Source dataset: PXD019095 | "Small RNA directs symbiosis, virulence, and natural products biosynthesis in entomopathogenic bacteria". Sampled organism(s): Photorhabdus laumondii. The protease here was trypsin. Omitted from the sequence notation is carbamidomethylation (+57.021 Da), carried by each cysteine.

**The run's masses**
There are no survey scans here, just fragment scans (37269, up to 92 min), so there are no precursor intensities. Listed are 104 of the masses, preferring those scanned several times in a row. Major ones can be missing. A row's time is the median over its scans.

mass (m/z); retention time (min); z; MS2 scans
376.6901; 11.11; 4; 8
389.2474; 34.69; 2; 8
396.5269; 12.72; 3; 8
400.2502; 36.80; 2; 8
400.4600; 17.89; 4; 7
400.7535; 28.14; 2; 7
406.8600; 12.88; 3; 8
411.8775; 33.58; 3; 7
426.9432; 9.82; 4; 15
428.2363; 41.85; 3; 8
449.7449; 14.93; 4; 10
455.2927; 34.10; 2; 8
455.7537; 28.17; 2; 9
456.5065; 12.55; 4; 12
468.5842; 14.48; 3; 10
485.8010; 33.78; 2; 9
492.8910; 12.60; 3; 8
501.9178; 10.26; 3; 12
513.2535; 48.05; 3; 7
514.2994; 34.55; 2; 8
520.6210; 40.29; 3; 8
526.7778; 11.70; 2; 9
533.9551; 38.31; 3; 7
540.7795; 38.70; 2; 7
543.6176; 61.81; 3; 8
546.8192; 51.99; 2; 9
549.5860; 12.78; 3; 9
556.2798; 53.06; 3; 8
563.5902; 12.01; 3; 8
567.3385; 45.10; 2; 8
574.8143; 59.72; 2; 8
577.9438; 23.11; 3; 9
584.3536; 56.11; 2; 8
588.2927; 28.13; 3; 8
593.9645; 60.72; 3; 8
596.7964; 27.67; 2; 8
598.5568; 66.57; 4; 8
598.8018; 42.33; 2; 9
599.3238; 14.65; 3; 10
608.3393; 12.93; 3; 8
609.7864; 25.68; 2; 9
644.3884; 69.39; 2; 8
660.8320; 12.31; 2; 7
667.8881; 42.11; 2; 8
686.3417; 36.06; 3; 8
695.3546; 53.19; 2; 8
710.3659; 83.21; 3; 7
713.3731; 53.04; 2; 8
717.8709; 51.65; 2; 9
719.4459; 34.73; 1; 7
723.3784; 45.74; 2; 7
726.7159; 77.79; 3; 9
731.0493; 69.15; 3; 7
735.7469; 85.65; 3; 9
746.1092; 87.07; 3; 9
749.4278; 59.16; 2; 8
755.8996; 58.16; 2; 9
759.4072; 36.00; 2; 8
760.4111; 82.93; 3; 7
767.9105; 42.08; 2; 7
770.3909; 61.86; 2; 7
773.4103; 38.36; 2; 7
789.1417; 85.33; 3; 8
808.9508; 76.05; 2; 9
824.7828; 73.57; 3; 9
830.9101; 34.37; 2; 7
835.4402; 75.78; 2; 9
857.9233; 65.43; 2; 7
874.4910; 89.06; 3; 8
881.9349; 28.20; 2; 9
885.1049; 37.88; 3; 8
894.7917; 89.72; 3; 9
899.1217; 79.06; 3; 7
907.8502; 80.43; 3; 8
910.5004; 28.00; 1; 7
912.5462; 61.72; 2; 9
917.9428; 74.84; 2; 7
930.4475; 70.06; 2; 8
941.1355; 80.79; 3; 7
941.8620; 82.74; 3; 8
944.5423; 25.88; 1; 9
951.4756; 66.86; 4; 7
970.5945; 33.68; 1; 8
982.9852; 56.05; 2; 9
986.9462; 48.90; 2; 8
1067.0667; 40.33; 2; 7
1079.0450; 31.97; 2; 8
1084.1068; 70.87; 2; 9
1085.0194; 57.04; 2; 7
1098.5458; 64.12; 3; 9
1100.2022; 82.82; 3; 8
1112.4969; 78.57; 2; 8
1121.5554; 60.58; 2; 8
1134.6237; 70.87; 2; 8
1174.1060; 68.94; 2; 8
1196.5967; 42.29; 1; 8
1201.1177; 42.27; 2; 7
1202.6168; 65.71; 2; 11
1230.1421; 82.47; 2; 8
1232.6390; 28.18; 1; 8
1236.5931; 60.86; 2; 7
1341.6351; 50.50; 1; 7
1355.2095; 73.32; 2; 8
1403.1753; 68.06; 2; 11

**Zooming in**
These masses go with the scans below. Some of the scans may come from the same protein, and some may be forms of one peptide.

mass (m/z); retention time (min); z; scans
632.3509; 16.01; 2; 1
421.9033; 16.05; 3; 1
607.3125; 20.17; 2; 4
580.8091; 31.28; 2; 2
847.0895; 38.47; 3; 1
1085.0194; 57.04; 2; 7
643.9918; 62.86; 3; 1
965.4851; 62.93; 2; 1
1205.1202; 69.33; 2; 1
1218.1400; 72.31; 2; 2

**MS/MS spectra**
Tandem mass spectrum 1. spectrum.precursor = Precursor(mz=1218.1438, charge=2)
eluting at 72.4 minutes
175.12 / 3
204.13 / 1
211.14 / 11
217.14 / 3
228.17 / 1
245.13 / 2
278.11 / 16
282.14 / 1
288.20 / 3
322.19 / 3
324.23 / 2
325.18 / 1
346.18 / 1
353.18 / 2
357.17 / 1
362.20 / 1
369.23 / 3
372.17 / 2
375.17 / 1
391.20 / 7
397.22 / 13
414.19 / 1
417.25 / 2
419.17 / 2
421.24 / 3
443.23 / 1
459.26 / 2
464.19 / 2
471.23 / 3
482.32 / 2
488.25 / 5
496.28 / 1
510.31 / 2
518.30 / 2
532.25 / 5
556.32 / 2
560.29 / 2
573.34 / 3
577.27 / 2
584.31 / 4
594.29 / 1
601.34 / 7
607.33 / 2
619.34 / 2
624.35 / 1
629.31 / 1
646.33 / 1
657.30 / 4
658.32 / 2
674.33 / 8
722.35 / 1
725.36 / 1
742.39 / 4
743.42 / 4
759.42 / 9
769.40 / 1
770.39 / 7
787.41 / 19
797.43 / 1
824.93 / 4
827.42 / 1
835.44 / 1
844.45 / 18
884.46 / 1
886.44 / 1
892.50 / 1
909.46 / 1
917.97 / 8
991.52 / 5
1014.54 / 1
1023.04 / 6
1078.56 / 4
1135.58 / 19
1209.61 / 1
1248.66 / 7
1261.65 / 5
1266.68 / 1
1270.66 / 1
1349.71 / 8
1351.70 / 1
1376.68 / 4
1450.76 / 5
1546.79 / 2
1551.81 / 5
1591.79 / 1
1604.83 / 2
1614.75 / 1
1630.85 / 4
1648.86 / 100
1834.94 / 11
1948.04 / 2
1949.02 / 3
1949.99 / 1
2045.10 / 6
Sequences that fit:
  YNLPLWPTTTIGSFPQTTEIR (fairly confident, 90%)
Source protein: 5-methyltetrahydropteroyltriglutamate--homocysteine methyltransferase (metE, Q7MZ74)
Peak assignments: y(1) 175.12, y(2) 288.20, y(3) 417.25, y(4) 518.30, y(5) 619.34, y(7) 844.45, y(8) 991.52, y(9) 1078.56, y(10) 1135.58, y(11) 1248.66, y(12) 1349.71, y(13) 1450.76, y(14) 1551.81, y(15) 1648.86, y(15)++ 824.93, y(16) 1834.94, y(16)++ 917.97, y(17) 1948.04, y(18)++ 1023.04, b(2) 278.11, b(3) 391.20, b(4) 488.25, b(5) 601.34, b(6) 787.41, b(7) 884.46, y(7)-NH3 827.42, y(15)-H2O 1630.85, y(16)-NH3++ 909.46, b(4)-NH3 471.23, b(5)-NH3 584.31, b(6)-H2O 769.40, b(6)-NH3 770.39, a(5) 573.34, a(6) 759.42, int LP 211.14, int FP-CO 217.14, int FP 245.13, int LPL 324.23, int NLP 325.18, int PLW 397.22, int LPLW 510.31, y(17) isotope 1949.02, y(17) 2nd isotope 1949.99

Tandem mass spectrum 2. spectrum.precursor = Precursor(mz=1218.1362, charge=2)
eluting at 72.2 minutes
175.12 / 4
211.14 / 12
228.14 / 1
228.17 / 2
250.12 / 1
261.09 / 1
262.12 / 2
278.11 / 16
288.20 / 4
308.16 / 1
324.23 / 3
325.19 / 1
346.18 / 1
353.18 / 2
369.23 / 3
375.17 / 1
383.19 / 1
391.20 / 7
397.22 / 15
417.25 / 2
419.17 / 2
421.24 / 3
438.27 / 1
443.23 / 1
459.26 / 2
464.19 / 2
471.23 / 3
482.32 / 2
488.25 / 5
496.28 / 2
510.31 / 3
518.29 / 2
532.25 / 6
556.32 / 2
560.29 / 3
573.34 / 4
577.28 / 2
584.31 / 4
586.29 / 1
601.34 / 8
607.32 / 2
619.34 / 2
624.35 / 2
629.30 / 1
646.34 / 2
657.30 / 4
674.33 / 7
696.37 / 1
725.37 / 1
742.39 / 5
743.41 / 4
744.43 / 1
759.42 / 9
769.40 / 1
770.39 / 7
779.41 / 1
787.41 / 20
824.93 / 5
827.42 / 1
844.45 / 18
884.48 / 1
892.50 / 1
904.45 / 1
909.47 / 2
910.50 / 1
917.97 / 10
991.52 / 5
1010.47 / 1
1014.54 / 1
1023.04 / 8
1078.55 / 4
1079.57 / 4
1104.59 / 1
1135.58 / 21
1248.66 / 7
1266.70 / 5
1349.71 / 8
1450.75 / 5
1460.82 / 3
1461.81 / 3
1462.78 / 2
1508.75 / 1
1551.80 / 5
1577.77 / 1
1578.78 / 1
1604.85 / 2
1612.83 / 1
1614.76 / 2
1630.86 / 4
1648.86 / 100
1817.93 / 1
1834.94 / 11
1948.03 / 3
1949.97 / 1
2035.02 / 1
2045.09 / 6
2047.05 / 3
Same precursor as scan 1 and at about the same time. Shared peaks include scan 1's y(13), y(14), y(15), y(15)++, y(16), y(16)++, y(17) and y(18)++.
Sequences that fit:
  YNLPLWPTTTIGSFPQTTEIR (confident, 99%)
Source protein: 5-methyltetrahydropteroyltriglutamate--homocysteine methyltransferase (metE, Q7MZ74)
Peak assignments: y(1) 175.12, y(2) 288.20, y(3) 417.25, y(4) 518.29, y(5) 619.34, y(7) 844.45, y(8) 991.52, y(9) 1078.55, y(10) 1135.58, y(11) 1248.66, y(12) 1349.71, y(13) 1450.75, y(14) 1551.80, y(15) 1648.86, y(15)++ 824.93, y(16) 1834.94, y(16)++ 917.97, y(17) 1948.03, y(18) 2045.09, y(18)++ 1023.04, b(2) 278.11, b(3) 391.20, b(4) 488.25, b(5) 601.34, b(6) 787.41, b(7) 884.48, y(7)-NH3 827.42, y(15)-H2O 1630.86, b(2)-NH3 261.09, b(4)-NH3 471.23, b(5)-NH3 584.31, b(6)-H2O 769.40, b(6)-NH3 770.39, a(2) 250.12, a(5) 573.34, a(6) 759.42, int LP 211.14, int NL 228.14, int LPL 324.23, int NLP 325.19, int PLW 397.22, int NLPL 438.27, int LPLW 510.31, int PLWPTT 696.37, y(9) isotope 1079.57

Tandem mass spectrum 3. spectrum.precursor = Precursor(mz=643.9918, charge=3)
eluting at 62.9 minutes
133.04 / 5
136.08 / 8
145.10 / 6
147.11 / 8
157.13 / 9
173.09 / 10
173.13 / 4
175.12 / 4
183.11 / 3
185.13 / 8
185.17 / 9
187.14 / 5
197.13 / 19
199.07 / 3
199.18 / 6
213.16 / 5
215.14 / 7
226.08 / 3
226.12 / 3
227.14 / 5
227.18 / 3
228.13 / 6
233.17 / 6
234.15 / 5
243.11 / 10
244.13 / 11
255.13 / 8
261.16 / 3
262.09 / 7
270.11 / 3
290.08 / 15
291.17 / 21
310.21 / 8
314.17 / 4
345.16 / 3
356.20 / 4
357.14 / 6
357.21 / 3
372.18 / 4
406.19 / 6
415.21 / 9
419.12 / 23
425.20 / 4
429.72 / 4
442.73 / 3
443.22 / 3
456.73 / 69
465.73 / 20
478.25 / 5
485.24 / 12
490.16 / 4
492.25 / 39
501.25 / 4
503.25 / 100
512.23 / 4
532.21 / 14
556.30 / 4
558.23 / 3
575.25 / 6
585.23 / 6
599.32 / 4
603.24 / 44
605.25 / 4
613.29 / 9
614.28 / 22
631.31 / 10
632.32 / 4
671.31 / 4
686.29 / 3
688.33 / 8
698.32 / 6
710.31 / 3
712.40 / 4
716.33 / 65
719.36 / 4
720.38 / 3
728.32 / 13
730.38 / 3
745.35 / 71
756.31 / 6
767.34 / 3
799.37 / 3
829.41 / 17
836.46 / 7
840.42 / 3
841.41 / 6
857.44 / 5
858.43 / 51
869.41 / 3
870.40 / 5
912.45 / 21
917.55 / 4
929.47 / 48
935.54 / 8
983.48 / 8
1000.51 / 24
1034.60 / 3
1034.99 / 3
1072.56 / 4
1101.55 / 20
Sequences that fit:
  CEELALLTAALNQPDGSK (confident, 99%)
Source protein: 5-methyltetrahydropteroyltriglutamate--homocysteine methyltransferase (metE, Q7MZ74)
Peak assignments: y(1) 147.11, y(2) 234.15, y(3) 291.17, y(4) 406.19, y(5) 503.25, y(6) 631.31, y(7) 745.35, y(8) 858.43, y(8)++ 429.72, y(9) 929.47, y(10) 1000.51, y(11) 1101.55, b(2) 290.08, b(3) 419.12, b(4) 532.21, b(5) 603.24, b(6) 716.33, b(7) 829.41, y(5)-H2O 485.24, y(6)-H2O 613.29, y(6)-NH3 614.28, y(7)-NH3 728.32, y(8)-H2O 840.42, y(8)-NH3 841.41, y(9)-NH3++ 456.73, y(10)-NH3++ 492.25, y(12)-NH3++ 599.32, b(5)-H2O 585.23, b(6)-H2O 698.32, b(8)-H2O 912.45, b(9)-H2O 983.48, a(1) 133.04, a(2) 262.09, a(5) 575.25, a(6) 688.33, int TA-CO 145.10, int LA-CO 157.13, int TA 173.09, int LA 185.13, int LT-CO 187.14, int LT-H2O 197.13, int LL-CO 199.18, int LT 215.14, int QP 226.12, int LL 227.18, int LN 228.13, int NQ 243.11, int TAA 244.13, int PDG 270.11, int ELA 314.17, int LNQ 356.20, int PDGS 357.14, int LTAA 357.21, int EEL 372.18, int EELA 443.22, y(6) isotope 632.32

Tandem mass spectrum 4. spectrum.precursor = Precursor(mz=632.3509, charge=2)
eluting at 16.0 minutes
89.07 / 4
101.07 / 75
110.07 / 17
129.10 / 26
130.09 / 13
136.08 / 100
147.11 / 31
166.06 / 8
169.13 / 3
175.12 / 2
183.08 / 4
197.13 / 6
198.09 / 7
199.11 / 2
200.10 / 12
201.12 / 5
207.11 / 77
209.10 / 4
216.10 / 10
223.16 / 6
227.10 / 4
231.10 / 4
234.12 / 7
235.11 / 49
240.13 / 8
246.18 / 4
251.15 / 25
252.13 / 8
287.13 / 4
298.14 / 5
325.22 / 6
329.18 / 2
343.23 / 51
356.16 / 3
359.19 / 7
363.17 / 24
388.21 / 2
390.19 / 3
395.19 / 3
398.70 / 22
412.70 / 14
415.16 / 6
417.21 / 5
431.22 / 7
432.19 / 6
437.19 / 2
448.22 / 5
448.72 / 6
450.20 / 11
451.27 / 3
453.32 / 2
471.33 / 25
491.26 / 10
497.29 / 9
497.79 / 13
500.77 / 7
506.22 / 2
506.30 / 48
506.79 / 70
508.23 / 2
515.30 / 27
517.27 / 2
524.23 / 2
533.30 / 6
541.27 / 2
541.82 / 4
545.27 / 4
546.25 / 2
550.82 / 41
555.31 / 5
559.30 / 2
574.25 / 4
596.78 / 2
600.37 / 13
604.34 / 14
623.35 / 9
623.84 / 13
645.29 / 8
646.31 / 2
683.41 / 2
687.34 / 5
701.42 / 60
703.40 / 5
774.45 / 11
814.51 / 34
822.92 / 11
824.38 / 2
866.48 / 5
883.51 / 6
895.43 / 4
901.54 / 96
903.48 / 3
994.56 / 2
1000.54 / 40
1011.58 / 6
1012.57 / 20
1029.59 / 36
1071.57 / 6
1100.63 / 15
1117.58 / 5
Sequences that fit:
  YAQSLTEKPVK (confident, 99%)
Source protein: 5-methyltetrahydropteroyltriglutamate--homocysteine methyltransferase (metE, Q7MZ74)
Peak assignments: y(1) 147.11, y(2) 246.18, y(3) 343.23, y(4) 471.33, y(5) 600.37, y(6) 701.42, y(7) 814.51, y(8) 901.54, y(8)++ 451.27, y(9) 1029.59, y(9)++ 515.30, y(10) 1100.63, y(10)++ 550.82, b(2) 235.11, b(3) 363.17, b(4) 450.20, b(10)++ 559.30, y(1)-H2O 129.10, y(1)-NH3 130.09, y(3)-H2O 325.22, y(4)-H2O 453.32, y(6)-H2O 683.41, y(9)-H2O 1011.58, y(9)-NH3 1012.57, y(9)-H2O++ 506.30, y(9)-NH3++ 506.79, y(10)-H2O++ 541.82, b(4)-H2O 432.19, b(5)-H2O 545.27, b(5)-NH3 546.25, a(2) 207.11, precursor-H2O++ 623.35, precursor-NH3++ 623.84, int PV-CO 169.13, int PV 197.13, int QS-H2O 198.09, int AQ 200.10, int SL 201.12, int QS 216.10, int TE 231.10, int AQS 287.13, int QSL 329.18, int TEK 359.19, int SLTE 431.22, imm. Q 101.07, imm. Y 136.08
Apparently also in the isolation window: LHHANNHAPEAVITGASR/3 at m/z 632.33, with y(1) 175.12, b(2) 251.15, b(3) 388.21, y(5) 491.26, y(6) 604.34, b(6) 687.34, y(7) 703.40, y(8) 774.45, b(7) 824.38, b(8) 895.43, y(9) 903.48, y(10) 1000.54, y(11) 1071.57

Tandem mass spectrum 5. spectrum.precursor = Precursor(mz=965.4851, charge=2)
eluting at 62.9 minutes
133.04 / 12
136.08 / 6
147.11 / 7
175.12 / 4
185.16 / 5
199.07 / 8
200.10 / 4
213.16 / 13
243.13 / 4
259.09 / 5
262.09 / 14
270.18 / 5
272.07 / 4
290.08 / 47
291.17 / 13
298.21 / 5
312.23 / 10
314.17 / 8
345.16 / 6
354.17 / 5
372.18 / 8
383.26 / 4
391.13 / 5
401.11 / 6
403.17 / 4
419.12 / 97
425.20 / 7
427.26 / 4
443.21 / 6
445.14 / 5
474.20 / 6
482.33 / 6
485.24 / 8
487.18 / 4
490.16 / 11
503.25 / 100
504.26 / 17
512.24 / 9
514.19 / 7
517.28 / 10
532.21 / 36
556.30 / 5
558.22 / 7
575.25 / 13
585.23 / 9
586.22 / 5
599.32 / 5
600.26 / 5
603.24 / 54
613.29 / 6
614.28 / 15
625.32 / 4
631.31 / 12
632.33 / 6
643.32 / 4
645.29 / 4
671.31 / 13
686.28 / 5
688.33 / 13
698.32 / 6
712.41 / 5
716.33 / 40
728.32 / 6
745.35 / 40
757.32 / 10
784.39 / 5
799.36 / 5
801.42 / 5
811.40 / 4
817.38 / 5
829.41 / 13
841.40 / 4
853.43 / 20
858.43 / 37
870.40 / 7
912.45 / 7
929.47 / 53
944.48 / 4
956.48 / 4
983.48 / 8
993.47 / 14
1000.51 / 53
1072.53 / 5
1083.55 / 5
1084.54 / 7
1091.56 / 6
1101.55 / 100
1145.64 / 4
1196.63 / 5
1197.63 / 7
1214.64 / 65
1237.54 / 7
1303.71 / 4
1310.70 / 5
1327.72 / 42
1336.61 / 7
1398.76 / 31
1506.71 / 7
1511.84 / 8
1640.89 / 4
The same neutral mass as scan 3, in a different charge state and at about the same time. Shared peaks include scan 3's y(3), y(5), y(6), y(7), y(8), y(9), y(10) and y(11).
Sequences that fit:
  CEELALLTAALNQPDGSK (confident, 99%)
Source protein: 5-methyltetrahydropteroyltriglutamate--homocysteine methyltransferase (metE, Q7MZ74)
Peak assignments: y(1) 147.11, y(3) 291.17, y(5) 503.25, y(6) 631.31, y(7) 745.35, y(8) 858.43, y(9) 929.47, y(10) 1000.51, y(11) 1101.55, y(12) 1214.64, y(13) 1327.72, y(14) 1398.76, y(15) 1511.84, y(16) 1640.89, b(2) 290.08, b(3) 419.12, b(4) 532.21, b(5) 603.24, b(6) 716.33, b(7) 829.41, b(10) 1072.53, y(5)-H2O 485.24, y(6)-H2O 613.29, y(6)-NH3 614.28, y(7)-NH3 728.32, y(8)-NH3 841.40, y(11)-H2O 1083.55, y(12)-H2O 1196.63, y(13)-NH3 1310.70, b(2)-H2O 272.07, b(3)-H2O 401.11, b(4)-H2O 514.19, b(5)-H2O 585.23, b(6)-H2O 698.32, b(7)-H2O 811.40, b(8)-H2O 912.45, b(9)-H2O 983.48, a(1) 133.04, a(2) 262.09, a(3) 391.13, a(5) 575.25, a(6) 688.33, a(7) 801.42, precursor-H2O++ 956.48, int EL 243.13, int EE 259.09, int LAL 298.21, int ELA 314.17, int EEL-H2O 354.17, int EEL 372.18, int ELAL 427.26, int EELA 443.21, y(12)-H2O isotope 1197.63
Apparently also in the isolation window: IVVIGLVEDPDTYPMAAK/2 at m/z 966.01, with b(2) 213.16, b(3) 312.23, b(5) 482.33, y(5) 517.28, y(9) 993.47, y(11) 1237.54, y(12) 1336.61, y(14) 1506.71

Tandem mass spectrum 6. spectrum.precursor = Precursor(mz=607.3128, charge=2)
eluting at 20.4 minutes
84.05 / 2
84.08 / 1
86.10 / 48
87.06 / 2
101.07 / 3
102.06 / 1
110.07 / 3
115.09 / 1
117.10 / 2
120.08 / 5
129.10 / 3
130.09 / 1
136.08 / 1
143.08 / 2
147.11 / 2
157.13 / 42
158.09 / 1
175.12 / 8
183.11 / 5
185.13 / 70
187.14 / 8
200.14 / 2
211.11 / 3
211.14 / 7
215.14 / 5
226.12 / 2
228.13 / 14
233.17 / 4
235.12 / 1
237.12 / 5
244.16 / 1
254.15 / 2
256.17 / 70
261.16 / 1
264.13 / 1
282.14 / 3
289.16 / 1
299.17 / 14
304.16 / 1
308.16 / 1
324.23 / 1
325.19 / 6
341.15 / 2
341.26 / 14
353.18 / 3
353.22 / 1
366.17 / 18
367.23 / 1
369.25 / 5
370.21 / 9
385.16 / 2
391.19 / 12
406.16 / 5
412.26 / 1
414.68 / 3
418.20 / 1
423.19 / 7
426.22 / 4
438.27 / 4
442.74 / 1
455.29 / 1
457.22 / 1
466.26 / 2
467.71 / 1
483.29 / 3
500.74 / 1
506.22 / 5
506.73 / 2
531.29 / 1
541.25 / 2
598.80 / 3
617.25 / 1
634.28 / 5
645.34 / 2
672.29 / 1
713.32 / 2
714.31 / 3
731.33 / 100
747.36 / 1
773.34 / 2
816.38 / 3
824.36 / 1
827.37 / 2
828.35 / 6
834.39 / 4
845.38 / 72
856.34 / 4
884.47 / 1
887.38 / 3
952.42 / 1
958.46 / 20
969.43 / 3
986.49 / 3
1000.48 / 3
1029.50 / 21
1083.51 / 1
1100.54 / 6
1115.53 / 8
Sequences that fit:
  LAAINPQDSER (confident, 99%)
Source protein: 5-methyltetrahydropteroyltriglutamate--homocysteine methyltransferase (metE, Q7MZ74)
Peak assignments: y(1) 175.12, y(2) 304.16, y(3) 391.19, y(4) 506.22, y(5) 634.28, y(6) 731.33, y(6)++ 366.17, y(7) 845.38, y(7)++ 423.19, y(8) 958.46, y(9) 1029.50, y(10) 1100.54, b(2) 185.13, b(3) 256.17, b(4) 369.25, b(5) 483.29, y(1)-NH3 158.09, y(6)-H2O 713.32, y(6)-NH3 714.31, y(7)-H2O 827.37, y(7)-NH3 828.35, y(7)-NH3++ 414.68, y(9)-NH3++ 506.73, y(10)-NH3 1083.51, b(5)-NH3 466.26, a(2) 157.13, a(4) 341.26, a(5) 455.29, precursor-NH3++ 598.80, int AA-CO 115.09, int AA 143.08, int IN-CO 200.14, int PQ 226.12, int IN 228.13, int AIN 299.17, int INP 325.19, int PQD 341.15, int AAIN 370.21, imm. E-H2O 84.05, imm. L/I 86.10, imm. N 87.06, imm. Q 101.07, imm. E 102.06

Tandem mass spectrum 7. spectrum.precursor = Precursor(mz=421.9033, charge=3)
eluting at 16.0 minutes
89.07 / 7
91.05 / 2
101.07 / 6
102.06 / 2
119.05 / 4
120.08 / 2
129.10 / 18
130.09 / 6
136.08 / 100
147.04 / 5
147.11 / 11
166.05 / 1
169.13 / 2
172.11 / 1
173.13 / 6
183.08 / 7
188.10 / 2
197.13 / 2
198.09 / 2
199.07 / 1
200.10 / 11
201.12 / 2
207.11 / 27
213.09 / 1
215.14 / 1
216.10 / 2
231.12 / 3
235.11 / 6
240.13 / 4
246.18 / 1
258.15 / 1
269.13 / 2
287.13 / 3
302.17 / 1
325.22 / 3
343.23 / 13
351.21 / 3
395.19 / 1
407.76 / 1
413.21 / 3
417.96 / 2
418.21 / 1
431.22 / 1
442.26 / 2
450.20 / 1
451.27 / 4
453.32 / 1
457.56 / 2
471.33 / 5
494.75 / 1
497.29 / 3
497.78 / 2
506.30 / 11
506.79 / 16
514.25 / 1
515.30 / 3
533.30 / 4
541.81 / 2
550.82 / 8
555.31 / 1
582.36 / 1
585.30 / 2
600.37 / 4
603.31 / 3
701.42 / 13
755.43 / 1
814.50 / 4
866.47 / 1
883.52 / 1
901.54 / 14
The same neutral mass as scan 4, in a different charge state and at about the same time. Recurring here: that scan's y(4), y(5), y(6), y(7), y(8), y(8)++, y(9)++ and y(10)++.
Sequences that fit:
  YAQSLTEKPVK (confident, 99%)
Source protein: 5-methyltetrahydropteroyltriglutamate--homocysteine methyltransferase (metE, Q7MZ74)
Peak assignments: y(1) 147.11, y(2) 246.18, y(3) 343.23, y(4) 471.33, y(5) 600.37, y(6) 701.42, y(6)++ 351.21, y(7) 814.50, y(7)++ 407.76, y(8) 901.54, y(8)++ 451.27, y(9)++ 515.30, y(10)++ 550.82, b(2) 235.11, b(4) 450.20, y(1)-H2O 129.10, y(1)-NH3 130.09, y(3)-H2O 325.22, y(4)-H2O 453.32, y(5)-H2O 582.36, y(8)-H2O 883.52, y(8)-H2O++ 442.26, y(9)-H2O++ 506.30, y(9)-NH3++ 506.79, y(10)-H2O++ 541.81, a(2) 207.11, int PV-CO 169.13, int AQ-CO 172.11, int SL-CO 173.13, int QS-CO 188.10, int PV 197.13, int QS-H2O 198.09, int AQ 200.10, int SL 201.12, int LT 215.14, int QS 216.10, int EK-H2O 240.13, int EK 258.15, int AQS-H2O 269.13, int AQS 287.13, int SLTE 431.22, imm. Q 101.07, imm. E 102.06, imm. Y 136.08

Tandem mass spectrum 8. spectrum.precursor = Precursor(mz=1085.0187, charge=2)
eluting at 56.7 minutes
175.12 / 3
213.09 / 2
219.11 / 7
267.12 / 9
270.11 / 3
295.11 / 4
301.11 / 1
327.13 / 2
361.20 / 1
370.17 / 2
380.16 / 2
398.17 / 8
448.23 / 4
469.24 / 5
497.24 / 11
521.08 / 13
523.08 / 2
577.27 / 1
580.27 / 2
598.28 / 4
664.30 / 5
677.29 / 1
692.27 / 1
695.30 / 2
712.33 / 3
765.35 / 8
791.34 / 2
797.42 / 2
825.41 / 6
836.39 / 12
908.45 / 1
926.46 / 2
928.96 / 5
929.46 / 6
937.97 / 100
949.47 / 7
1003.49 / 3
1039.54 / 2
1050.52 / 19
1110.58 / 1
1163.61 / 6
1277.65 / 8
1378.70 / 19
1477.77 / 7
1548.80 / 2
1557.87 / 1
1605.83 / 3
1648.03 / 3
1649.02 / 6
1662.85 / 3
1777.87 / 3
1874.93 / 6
Sequences that fit: unidentified

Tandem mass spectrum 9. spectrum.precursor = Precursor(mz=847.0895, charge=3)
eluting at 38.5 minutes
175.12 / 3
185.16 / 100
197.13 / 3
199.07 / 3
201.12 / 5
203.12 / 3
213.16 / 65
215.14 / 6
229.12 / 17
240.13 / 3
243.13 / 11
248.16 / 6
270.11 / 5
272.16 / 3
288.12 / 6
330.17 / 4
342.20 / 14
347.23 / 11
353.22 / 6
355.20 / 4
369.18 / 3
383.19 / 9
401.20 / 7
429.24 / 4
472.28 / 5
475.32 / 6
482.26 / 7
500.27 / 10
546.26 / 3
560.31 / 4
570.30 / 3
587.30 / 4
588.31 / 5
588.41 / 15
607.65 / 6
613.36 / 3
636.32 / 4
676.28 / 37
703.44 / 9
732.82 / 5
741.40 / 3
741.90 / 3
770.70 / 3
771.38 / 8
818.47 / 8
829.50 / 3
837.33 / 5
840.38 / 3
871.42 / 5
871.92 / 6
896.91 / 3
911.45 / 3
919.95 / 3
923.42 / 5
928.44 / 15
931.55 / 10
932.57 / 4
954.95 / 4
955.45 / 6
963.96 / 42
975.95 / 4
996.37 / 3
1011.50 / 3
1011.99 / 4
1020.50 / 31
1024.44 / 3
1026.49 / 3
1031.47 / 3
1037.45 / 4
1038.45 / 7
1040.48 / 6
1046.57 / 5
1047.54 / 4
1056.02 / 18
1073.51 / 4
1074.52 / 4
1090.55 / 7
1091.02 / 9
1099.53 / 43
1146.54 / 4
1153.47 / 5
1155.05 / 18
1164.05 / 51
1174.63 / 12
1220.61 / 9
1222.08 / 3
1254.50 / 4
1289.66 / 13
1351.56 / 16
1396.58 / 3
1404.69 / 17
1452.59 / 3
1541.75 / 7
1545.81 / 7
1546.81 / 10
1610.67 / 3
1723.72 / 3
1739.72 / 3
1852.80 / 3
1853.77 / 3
Sequences that fit: no confident match
Several fragments fit a peptide of similar m/z: VLESAIANAEHNDGADIDDLKVTK/3 at m/z 846.76, with b(2) 213.16, y(2) 248.16, b(3) 342.20, y(3) 347.23, b(4) 429.24, y(4) 475.32, b(5) 500.27, y(5) 588.41, b(6) 613.36, y(6) 703.44, y(7) 818.47, y(8) 931.55, y(9) 1046.57, y(11) 1174.63, y(12) 1289.66

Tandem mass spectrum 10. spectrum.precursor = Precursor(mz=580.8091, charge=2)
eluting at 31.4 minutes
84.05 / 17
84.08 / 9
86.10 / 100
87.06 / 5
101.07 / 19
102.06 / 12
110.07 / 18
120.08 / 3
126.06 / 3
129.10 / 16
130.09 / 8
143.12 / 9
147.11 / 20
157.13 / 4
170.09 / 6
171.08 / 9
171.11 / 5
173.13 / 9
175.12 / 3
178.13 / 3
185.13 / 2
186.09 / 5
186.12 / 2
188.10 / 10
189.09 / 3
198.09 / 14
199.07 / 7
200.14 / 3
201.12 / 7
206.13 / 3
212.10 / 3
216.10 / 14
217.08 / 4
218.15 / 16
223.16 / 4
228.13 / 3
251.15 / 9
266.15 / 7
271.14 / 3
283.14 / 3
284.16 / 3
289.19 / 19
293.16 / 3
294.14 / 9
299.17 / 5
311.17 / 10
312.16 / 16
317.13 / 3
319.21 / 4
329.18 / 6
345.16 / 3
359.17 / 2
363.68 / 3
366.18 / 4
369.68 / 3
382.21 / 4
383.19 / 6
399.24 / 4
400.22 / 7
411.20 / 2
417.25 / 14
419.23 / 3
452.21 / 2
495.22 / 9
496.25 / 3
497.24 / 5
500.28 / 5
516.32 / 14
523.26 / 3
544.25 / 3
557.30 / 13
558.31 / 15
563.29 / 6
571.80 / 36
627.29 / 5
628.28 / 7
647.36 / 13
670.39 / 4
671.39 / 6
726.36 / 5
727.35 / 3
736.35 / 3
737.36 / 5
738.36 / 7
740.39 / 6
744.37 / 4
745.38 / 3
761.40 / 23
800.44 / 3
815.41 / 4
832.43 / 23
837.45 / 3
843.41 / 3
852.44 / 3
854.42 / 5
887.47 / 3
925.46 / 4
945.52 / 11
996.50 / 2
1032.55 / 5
Sequences that fit:
  QSLANMVQAAK (confident, 99%)
Source protein: 5-methyltetrahydropteroyltriglutamate--homocysteine methyltransferase (metE, Q7MZ74)
Peak assignments: y(1) 147.11, y(2) 218.15, y(3) 289.19, y(4) 417.25, y(5) 516.32, y(6) 647.36, y(7) 761.40, y(8) 832.43, y(9) 945.52, y(10) 1032.55, b(2) 216.10, b(3) 329.18, b(4) 400.22, b(7) 744.37, y(1)-H2O 129.10, y(1)-NH3 130.09, y(2)-H2O 200.14, y(2)-NH3 201.12, y(4)-H2O 399.24, y(8)-NH3 815.41, b(2)-H2O 198.09, b(2)-NH3 199.07, b(3)-H2O 311.17, b(3)-NH3 312.16, b(4)-H2O 382.21, b(4)-NH3 383.19, b(5)-H2O 496.25, b(5)-NH3 497.24, b(6)-H2O 627.29, b(6)-NH3 628.28, b(7)-H2O 726.36, b(7)-NH3 727.35, b(8)-H2O 854.42, b(9)-H2O 925.46, b(10)-H2O 996.50, a(1) 101.07, a(2) 188.10, precursor-H2O++ 571.80, int LA-CO 157.13, int LA 185.13, int AN 186.09, int VQ 228.13, int QAA 271.14, int LAN 299.17, int ANM 317.13, int NMV 345.16, int MVQ 359.17, imm. Q-NH3 84.05, imm. K-NH3 84.08, imm. L/I 86.10, imm. N 87.06, b(7) isotope 745.38
Apparently also in the isolation window: LSHGQVDLSELGPNAAK/3 at m/z 579.30, with y(5) 500.28, b(5) 523.26, y(6) 557.30, y(7) 670.39, b(7) 737.36

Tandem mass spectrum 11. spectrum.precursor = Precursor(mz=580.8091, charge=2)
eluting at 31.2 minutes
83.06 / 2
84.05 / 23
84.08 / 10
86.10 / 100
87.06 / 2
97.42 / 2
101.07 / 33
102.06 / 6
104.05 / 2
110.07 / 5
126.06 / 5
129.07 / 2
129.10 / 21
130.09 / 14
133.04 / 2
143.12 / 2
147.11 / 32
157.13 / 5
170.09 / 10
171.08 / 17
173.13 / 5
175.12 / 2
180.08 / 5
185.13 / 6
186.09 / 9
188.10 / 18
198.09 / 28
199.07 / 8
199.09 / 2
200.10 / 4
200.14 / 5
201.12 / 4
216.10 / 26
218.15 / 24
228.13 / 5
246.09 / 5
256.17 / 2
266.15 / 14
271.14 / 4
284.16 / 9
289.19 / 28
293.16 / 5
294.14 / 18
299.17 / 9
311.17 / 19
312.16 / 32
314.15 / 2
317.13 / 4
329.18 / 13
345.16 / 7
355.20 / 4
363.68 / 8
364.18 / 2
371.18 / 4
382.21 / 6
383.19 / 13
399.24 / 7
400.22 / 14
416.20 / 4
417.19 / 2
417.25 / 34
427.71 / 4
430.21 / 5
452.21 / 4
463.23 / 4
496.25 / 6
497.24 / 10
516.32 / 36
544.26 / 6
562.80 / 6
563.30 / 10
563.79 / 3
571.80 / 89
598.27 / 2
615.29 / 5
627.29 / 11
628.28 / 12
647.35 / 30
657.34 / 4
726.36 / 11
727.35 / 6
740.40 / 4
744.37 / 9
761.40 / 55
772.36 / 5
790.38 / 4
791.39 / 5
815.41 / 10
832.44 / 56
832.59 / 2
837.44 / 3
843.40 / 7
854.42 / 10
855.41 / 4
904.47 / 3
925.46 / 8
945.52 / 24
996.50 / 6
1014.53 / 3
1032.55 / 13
The same precursor as scan 10 and at about the same time. Shared peaks include scan 10's y(3), y(4), y(5), y(6), y(7), y(8), y(9) and y(10).
Sequences that fit:
  QSLANMVQAAK (confident, 99%)
Source protein: 5-methyltetrahydropteroyltriglutamate--homocysteine methyltransferase (metE, Q7MZ74)
Peak assignments: y(1) 147.11, y(2) 218.15, y(3) 289.19, y(4) 417.25, y(5) 516.32, y(6) 647.35, y(7) 761.40, y(8) 832.44, y(9) 945.52, y(10) 1032.55, b(2) 216.10, b(3) 329.18, b(4) 400.22, b(7) 744.37, y(1)-H2O 129.10, y(1)-NH3 130.09, y(2)-H2O 200.14, y(2)-NH3 201.12, y(4)-H2O 399.24, y(8)-NH3 815.41, b(2)-H2O 198.09, b(2)-NH3 199.07, b(3)-H2O 311.17, b(3)-NH3 312.16, b(4)-H2O 382.21, b(4)-NH3 383.19, b(5)-H2O 496.25, b(5)-NH3 497.24, b(6)-H2O 627.29, b(6)-NH3 628.28, b(7)-H2O 726.36, b(8)-H2O 854.42, b(8)-NH3 855.41, b(9)-H2O 925.46, b(10)-H2O 996.50, a(1) 101.07, a(2) 188.10, precursor-H2O++ 571.80, int LA-CO 157.13, int LA 185.13, int AN 186.09, int QA 200.10, int VQ 228.13, int NM 246.09, int QAA 271.14, int LAN 299.17, int ANM 317.13, int NMV 345.16, int ANMV 416.20, int LANM 430.21, imm. Q-NH3 84.05, imm. K-NH3 84.08, imm. L/I 86.10, imm. N 87.06, imm. M 104.05, b(2)-H2O isotope 199.09, int ANMV isotope 417.19, b(7)-H2O isotope 727.35

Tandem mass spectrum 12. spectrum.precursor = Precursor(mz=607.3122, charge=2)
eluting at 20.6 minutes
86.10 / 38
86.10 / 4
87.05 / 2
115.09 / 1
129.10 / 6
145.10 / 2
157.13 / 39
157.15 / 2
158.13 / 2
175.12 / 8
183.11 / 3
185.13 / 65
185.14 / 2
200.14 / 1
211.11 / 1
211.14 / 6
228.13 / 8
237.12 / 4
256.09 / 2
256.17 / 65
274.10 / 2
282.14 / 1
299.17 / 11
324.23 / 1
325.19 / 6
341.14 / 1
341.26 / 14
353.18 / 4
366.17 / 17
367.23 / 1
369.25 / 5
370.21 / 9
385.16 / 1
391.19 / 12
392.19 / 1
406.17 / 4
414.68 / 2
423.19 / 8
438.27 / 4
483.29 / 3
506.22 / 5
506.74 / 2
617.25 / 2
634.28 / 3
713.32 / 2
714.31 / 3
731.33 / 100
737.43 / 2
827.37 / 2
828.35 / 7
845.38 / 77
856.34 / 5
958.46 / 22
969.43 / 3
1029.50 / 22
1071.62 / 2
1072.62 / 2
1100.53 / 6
Same precursor as scan 6 and at about the same time. The peaks in common include that scan's y(5), y(6), y(6)++, y(7), y(7)++, y(8), y(9) and y(10).
Sequences that fit:
  LAAINPQDSER (confident, 99%)
Source protein: 5-methyltetrahydropteroyltriglutamate--homocysteine methyltransferase (metE, Q7MZ74)
Peak assignments: y(1) 175.12, y(3) 391.19, y(4) 506.22, y(5) 634.28, y(6) 731.33, y(6)++ 366.17, y(7) 845.38, y(7)++ 423.19, y(8) 958.46, y(9) 1029.50, y(10) 1100.53, b(2) 185.13, b(3) 256.17, b(4) 369.25, b(5) 483.29, y(5)-NH3 617.25, y(6)-H2O 713.32, y(6)-NH3 714.31, y(7)-H2O 827.37, y(7)-NH3 828.35, y(7)-NH3++ 414.68, y(9)-NH3++ 506.74, a(2) 157.13, a(4) 341.26, int IN-CO 200.14, int IN 228.13, int AIN 299.17, int INP 325.19, int PQD 341.14, int AAIN 370.21, imm. L/I 86.10, imm. N 87.05, a(2) isotope 158.13, y(3) isotope 392.19

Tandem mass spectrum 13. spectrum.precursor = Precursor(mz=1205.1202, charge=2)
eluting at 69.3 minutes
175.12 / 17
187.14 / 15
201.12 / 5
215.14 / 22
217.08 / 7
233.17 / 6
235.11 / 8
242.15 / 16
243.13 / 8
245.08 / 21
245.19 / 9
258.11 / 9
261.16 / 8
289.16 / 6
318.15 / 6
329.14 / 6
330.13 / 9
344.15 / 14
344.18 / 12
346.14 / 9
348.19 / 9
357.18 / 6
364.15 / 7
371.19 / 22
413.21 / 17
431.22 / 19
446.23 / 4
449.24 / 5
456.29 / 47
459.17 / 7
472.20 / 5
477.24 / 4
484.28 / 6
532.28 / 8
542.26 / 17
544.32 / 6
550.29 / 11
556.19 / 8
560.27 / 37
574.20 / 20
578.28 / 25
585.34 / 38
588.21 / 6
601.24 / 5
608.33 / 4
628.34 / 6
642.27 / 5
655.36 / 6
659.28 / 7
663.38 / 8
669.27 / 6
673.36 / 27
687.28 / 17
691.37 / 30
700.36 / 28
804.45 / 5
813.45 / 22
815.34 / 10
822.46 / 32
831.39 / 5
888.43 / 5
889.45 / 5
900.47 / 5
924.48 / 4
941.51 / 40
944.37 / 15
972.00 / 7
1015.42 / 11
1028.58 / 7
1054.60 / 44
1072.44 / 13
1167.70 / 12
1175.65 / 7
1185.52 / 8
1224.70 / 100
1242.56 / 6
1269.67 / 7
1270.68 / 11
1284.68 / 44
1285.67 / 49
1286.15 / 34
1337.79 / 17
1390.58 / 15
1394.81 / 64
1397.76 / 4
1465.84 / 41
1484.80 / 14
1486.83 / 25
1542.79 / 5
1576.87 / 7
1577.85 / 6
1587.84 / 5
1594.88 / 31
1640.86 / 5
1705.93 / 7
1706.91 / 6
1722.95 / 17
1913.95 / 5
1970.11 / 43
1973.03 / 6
Sequences that fit:
  DEVDDLQEAGIGIIQIDEPALR (fairly confident, 90%)
Source protein: 5-methyltetrahydropteroyltriglutamate--homocysteine methyltransferase (metE, Q7MZ74)
Peak assignments: y(1) 175.12, y(4) 456.29, y(5) 585.34, y(6) 700.36, y(7) 813.45, y(8) 941.51, y(9) 1054.60, y(11) 1224.70, y(12) 1337.79, y(13) 1394.81, y(14) 1465.84, y(15) 1594.88, y(16) 1722.95, b(2) 245.08, b(3) 344.15, b(4) 459.17, b(5) 574.20, b(6) 687.28, b(7) 815.34, b(9) 1015.42, b(10) 1072.44, b(11) 1185.52, b(12) 1242.56, y(8)-NH3 924.48, y(15)-H2O 1576.87, y(15)-NH3 1577.85, y(16)-NH3 1705.93, b(5)-H2O 556.19, b(6)-H2O 669.27, a(2) 217.08, int LQ 242.15, int QE 258.11, int QEA 329.14, int VDD 330.13, int DLQ 357.18, int LQE 371.19, int DDLQ 472.20, y(16)-NH3 isotope 1706.91

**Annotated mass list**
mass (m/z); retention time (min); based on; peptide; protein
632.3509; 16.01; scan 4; YAQSLTEKPVK; metE
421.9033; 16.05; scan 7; YAQSLTEKPVK; metE
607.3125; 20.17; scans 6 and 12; LAAINPQDSER; metE
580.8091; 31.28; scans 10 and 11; QSLANMVQAAK; metE
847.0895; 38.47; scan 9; unassigned; -
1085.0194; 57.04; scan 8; unassigned; -
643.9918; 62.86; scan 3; CEELALLTAALNQPDGSK; metE
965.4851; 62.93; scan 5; CEELALLTAALNQPDGSK; metE
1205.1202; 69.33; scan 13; DEVDDLQEAGIGIIQIDEPALR; metE
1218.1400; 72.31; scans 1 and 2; YNLPLWPTTTIGSFPQTTEIR; metE

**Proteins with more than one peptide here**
- Scans 1, 2, 3, 4, 5, 6, 7, 10, 11, 12 and 13: 6 peptides of 5-methyltetrahydropteroyltriglutamate--homocysteine methyltransferase (metE, Q7MZ74). These scans cover residues 353-370, 399-409, 424-444, 542-552, 586-607 and 741-751 of its 758 residues.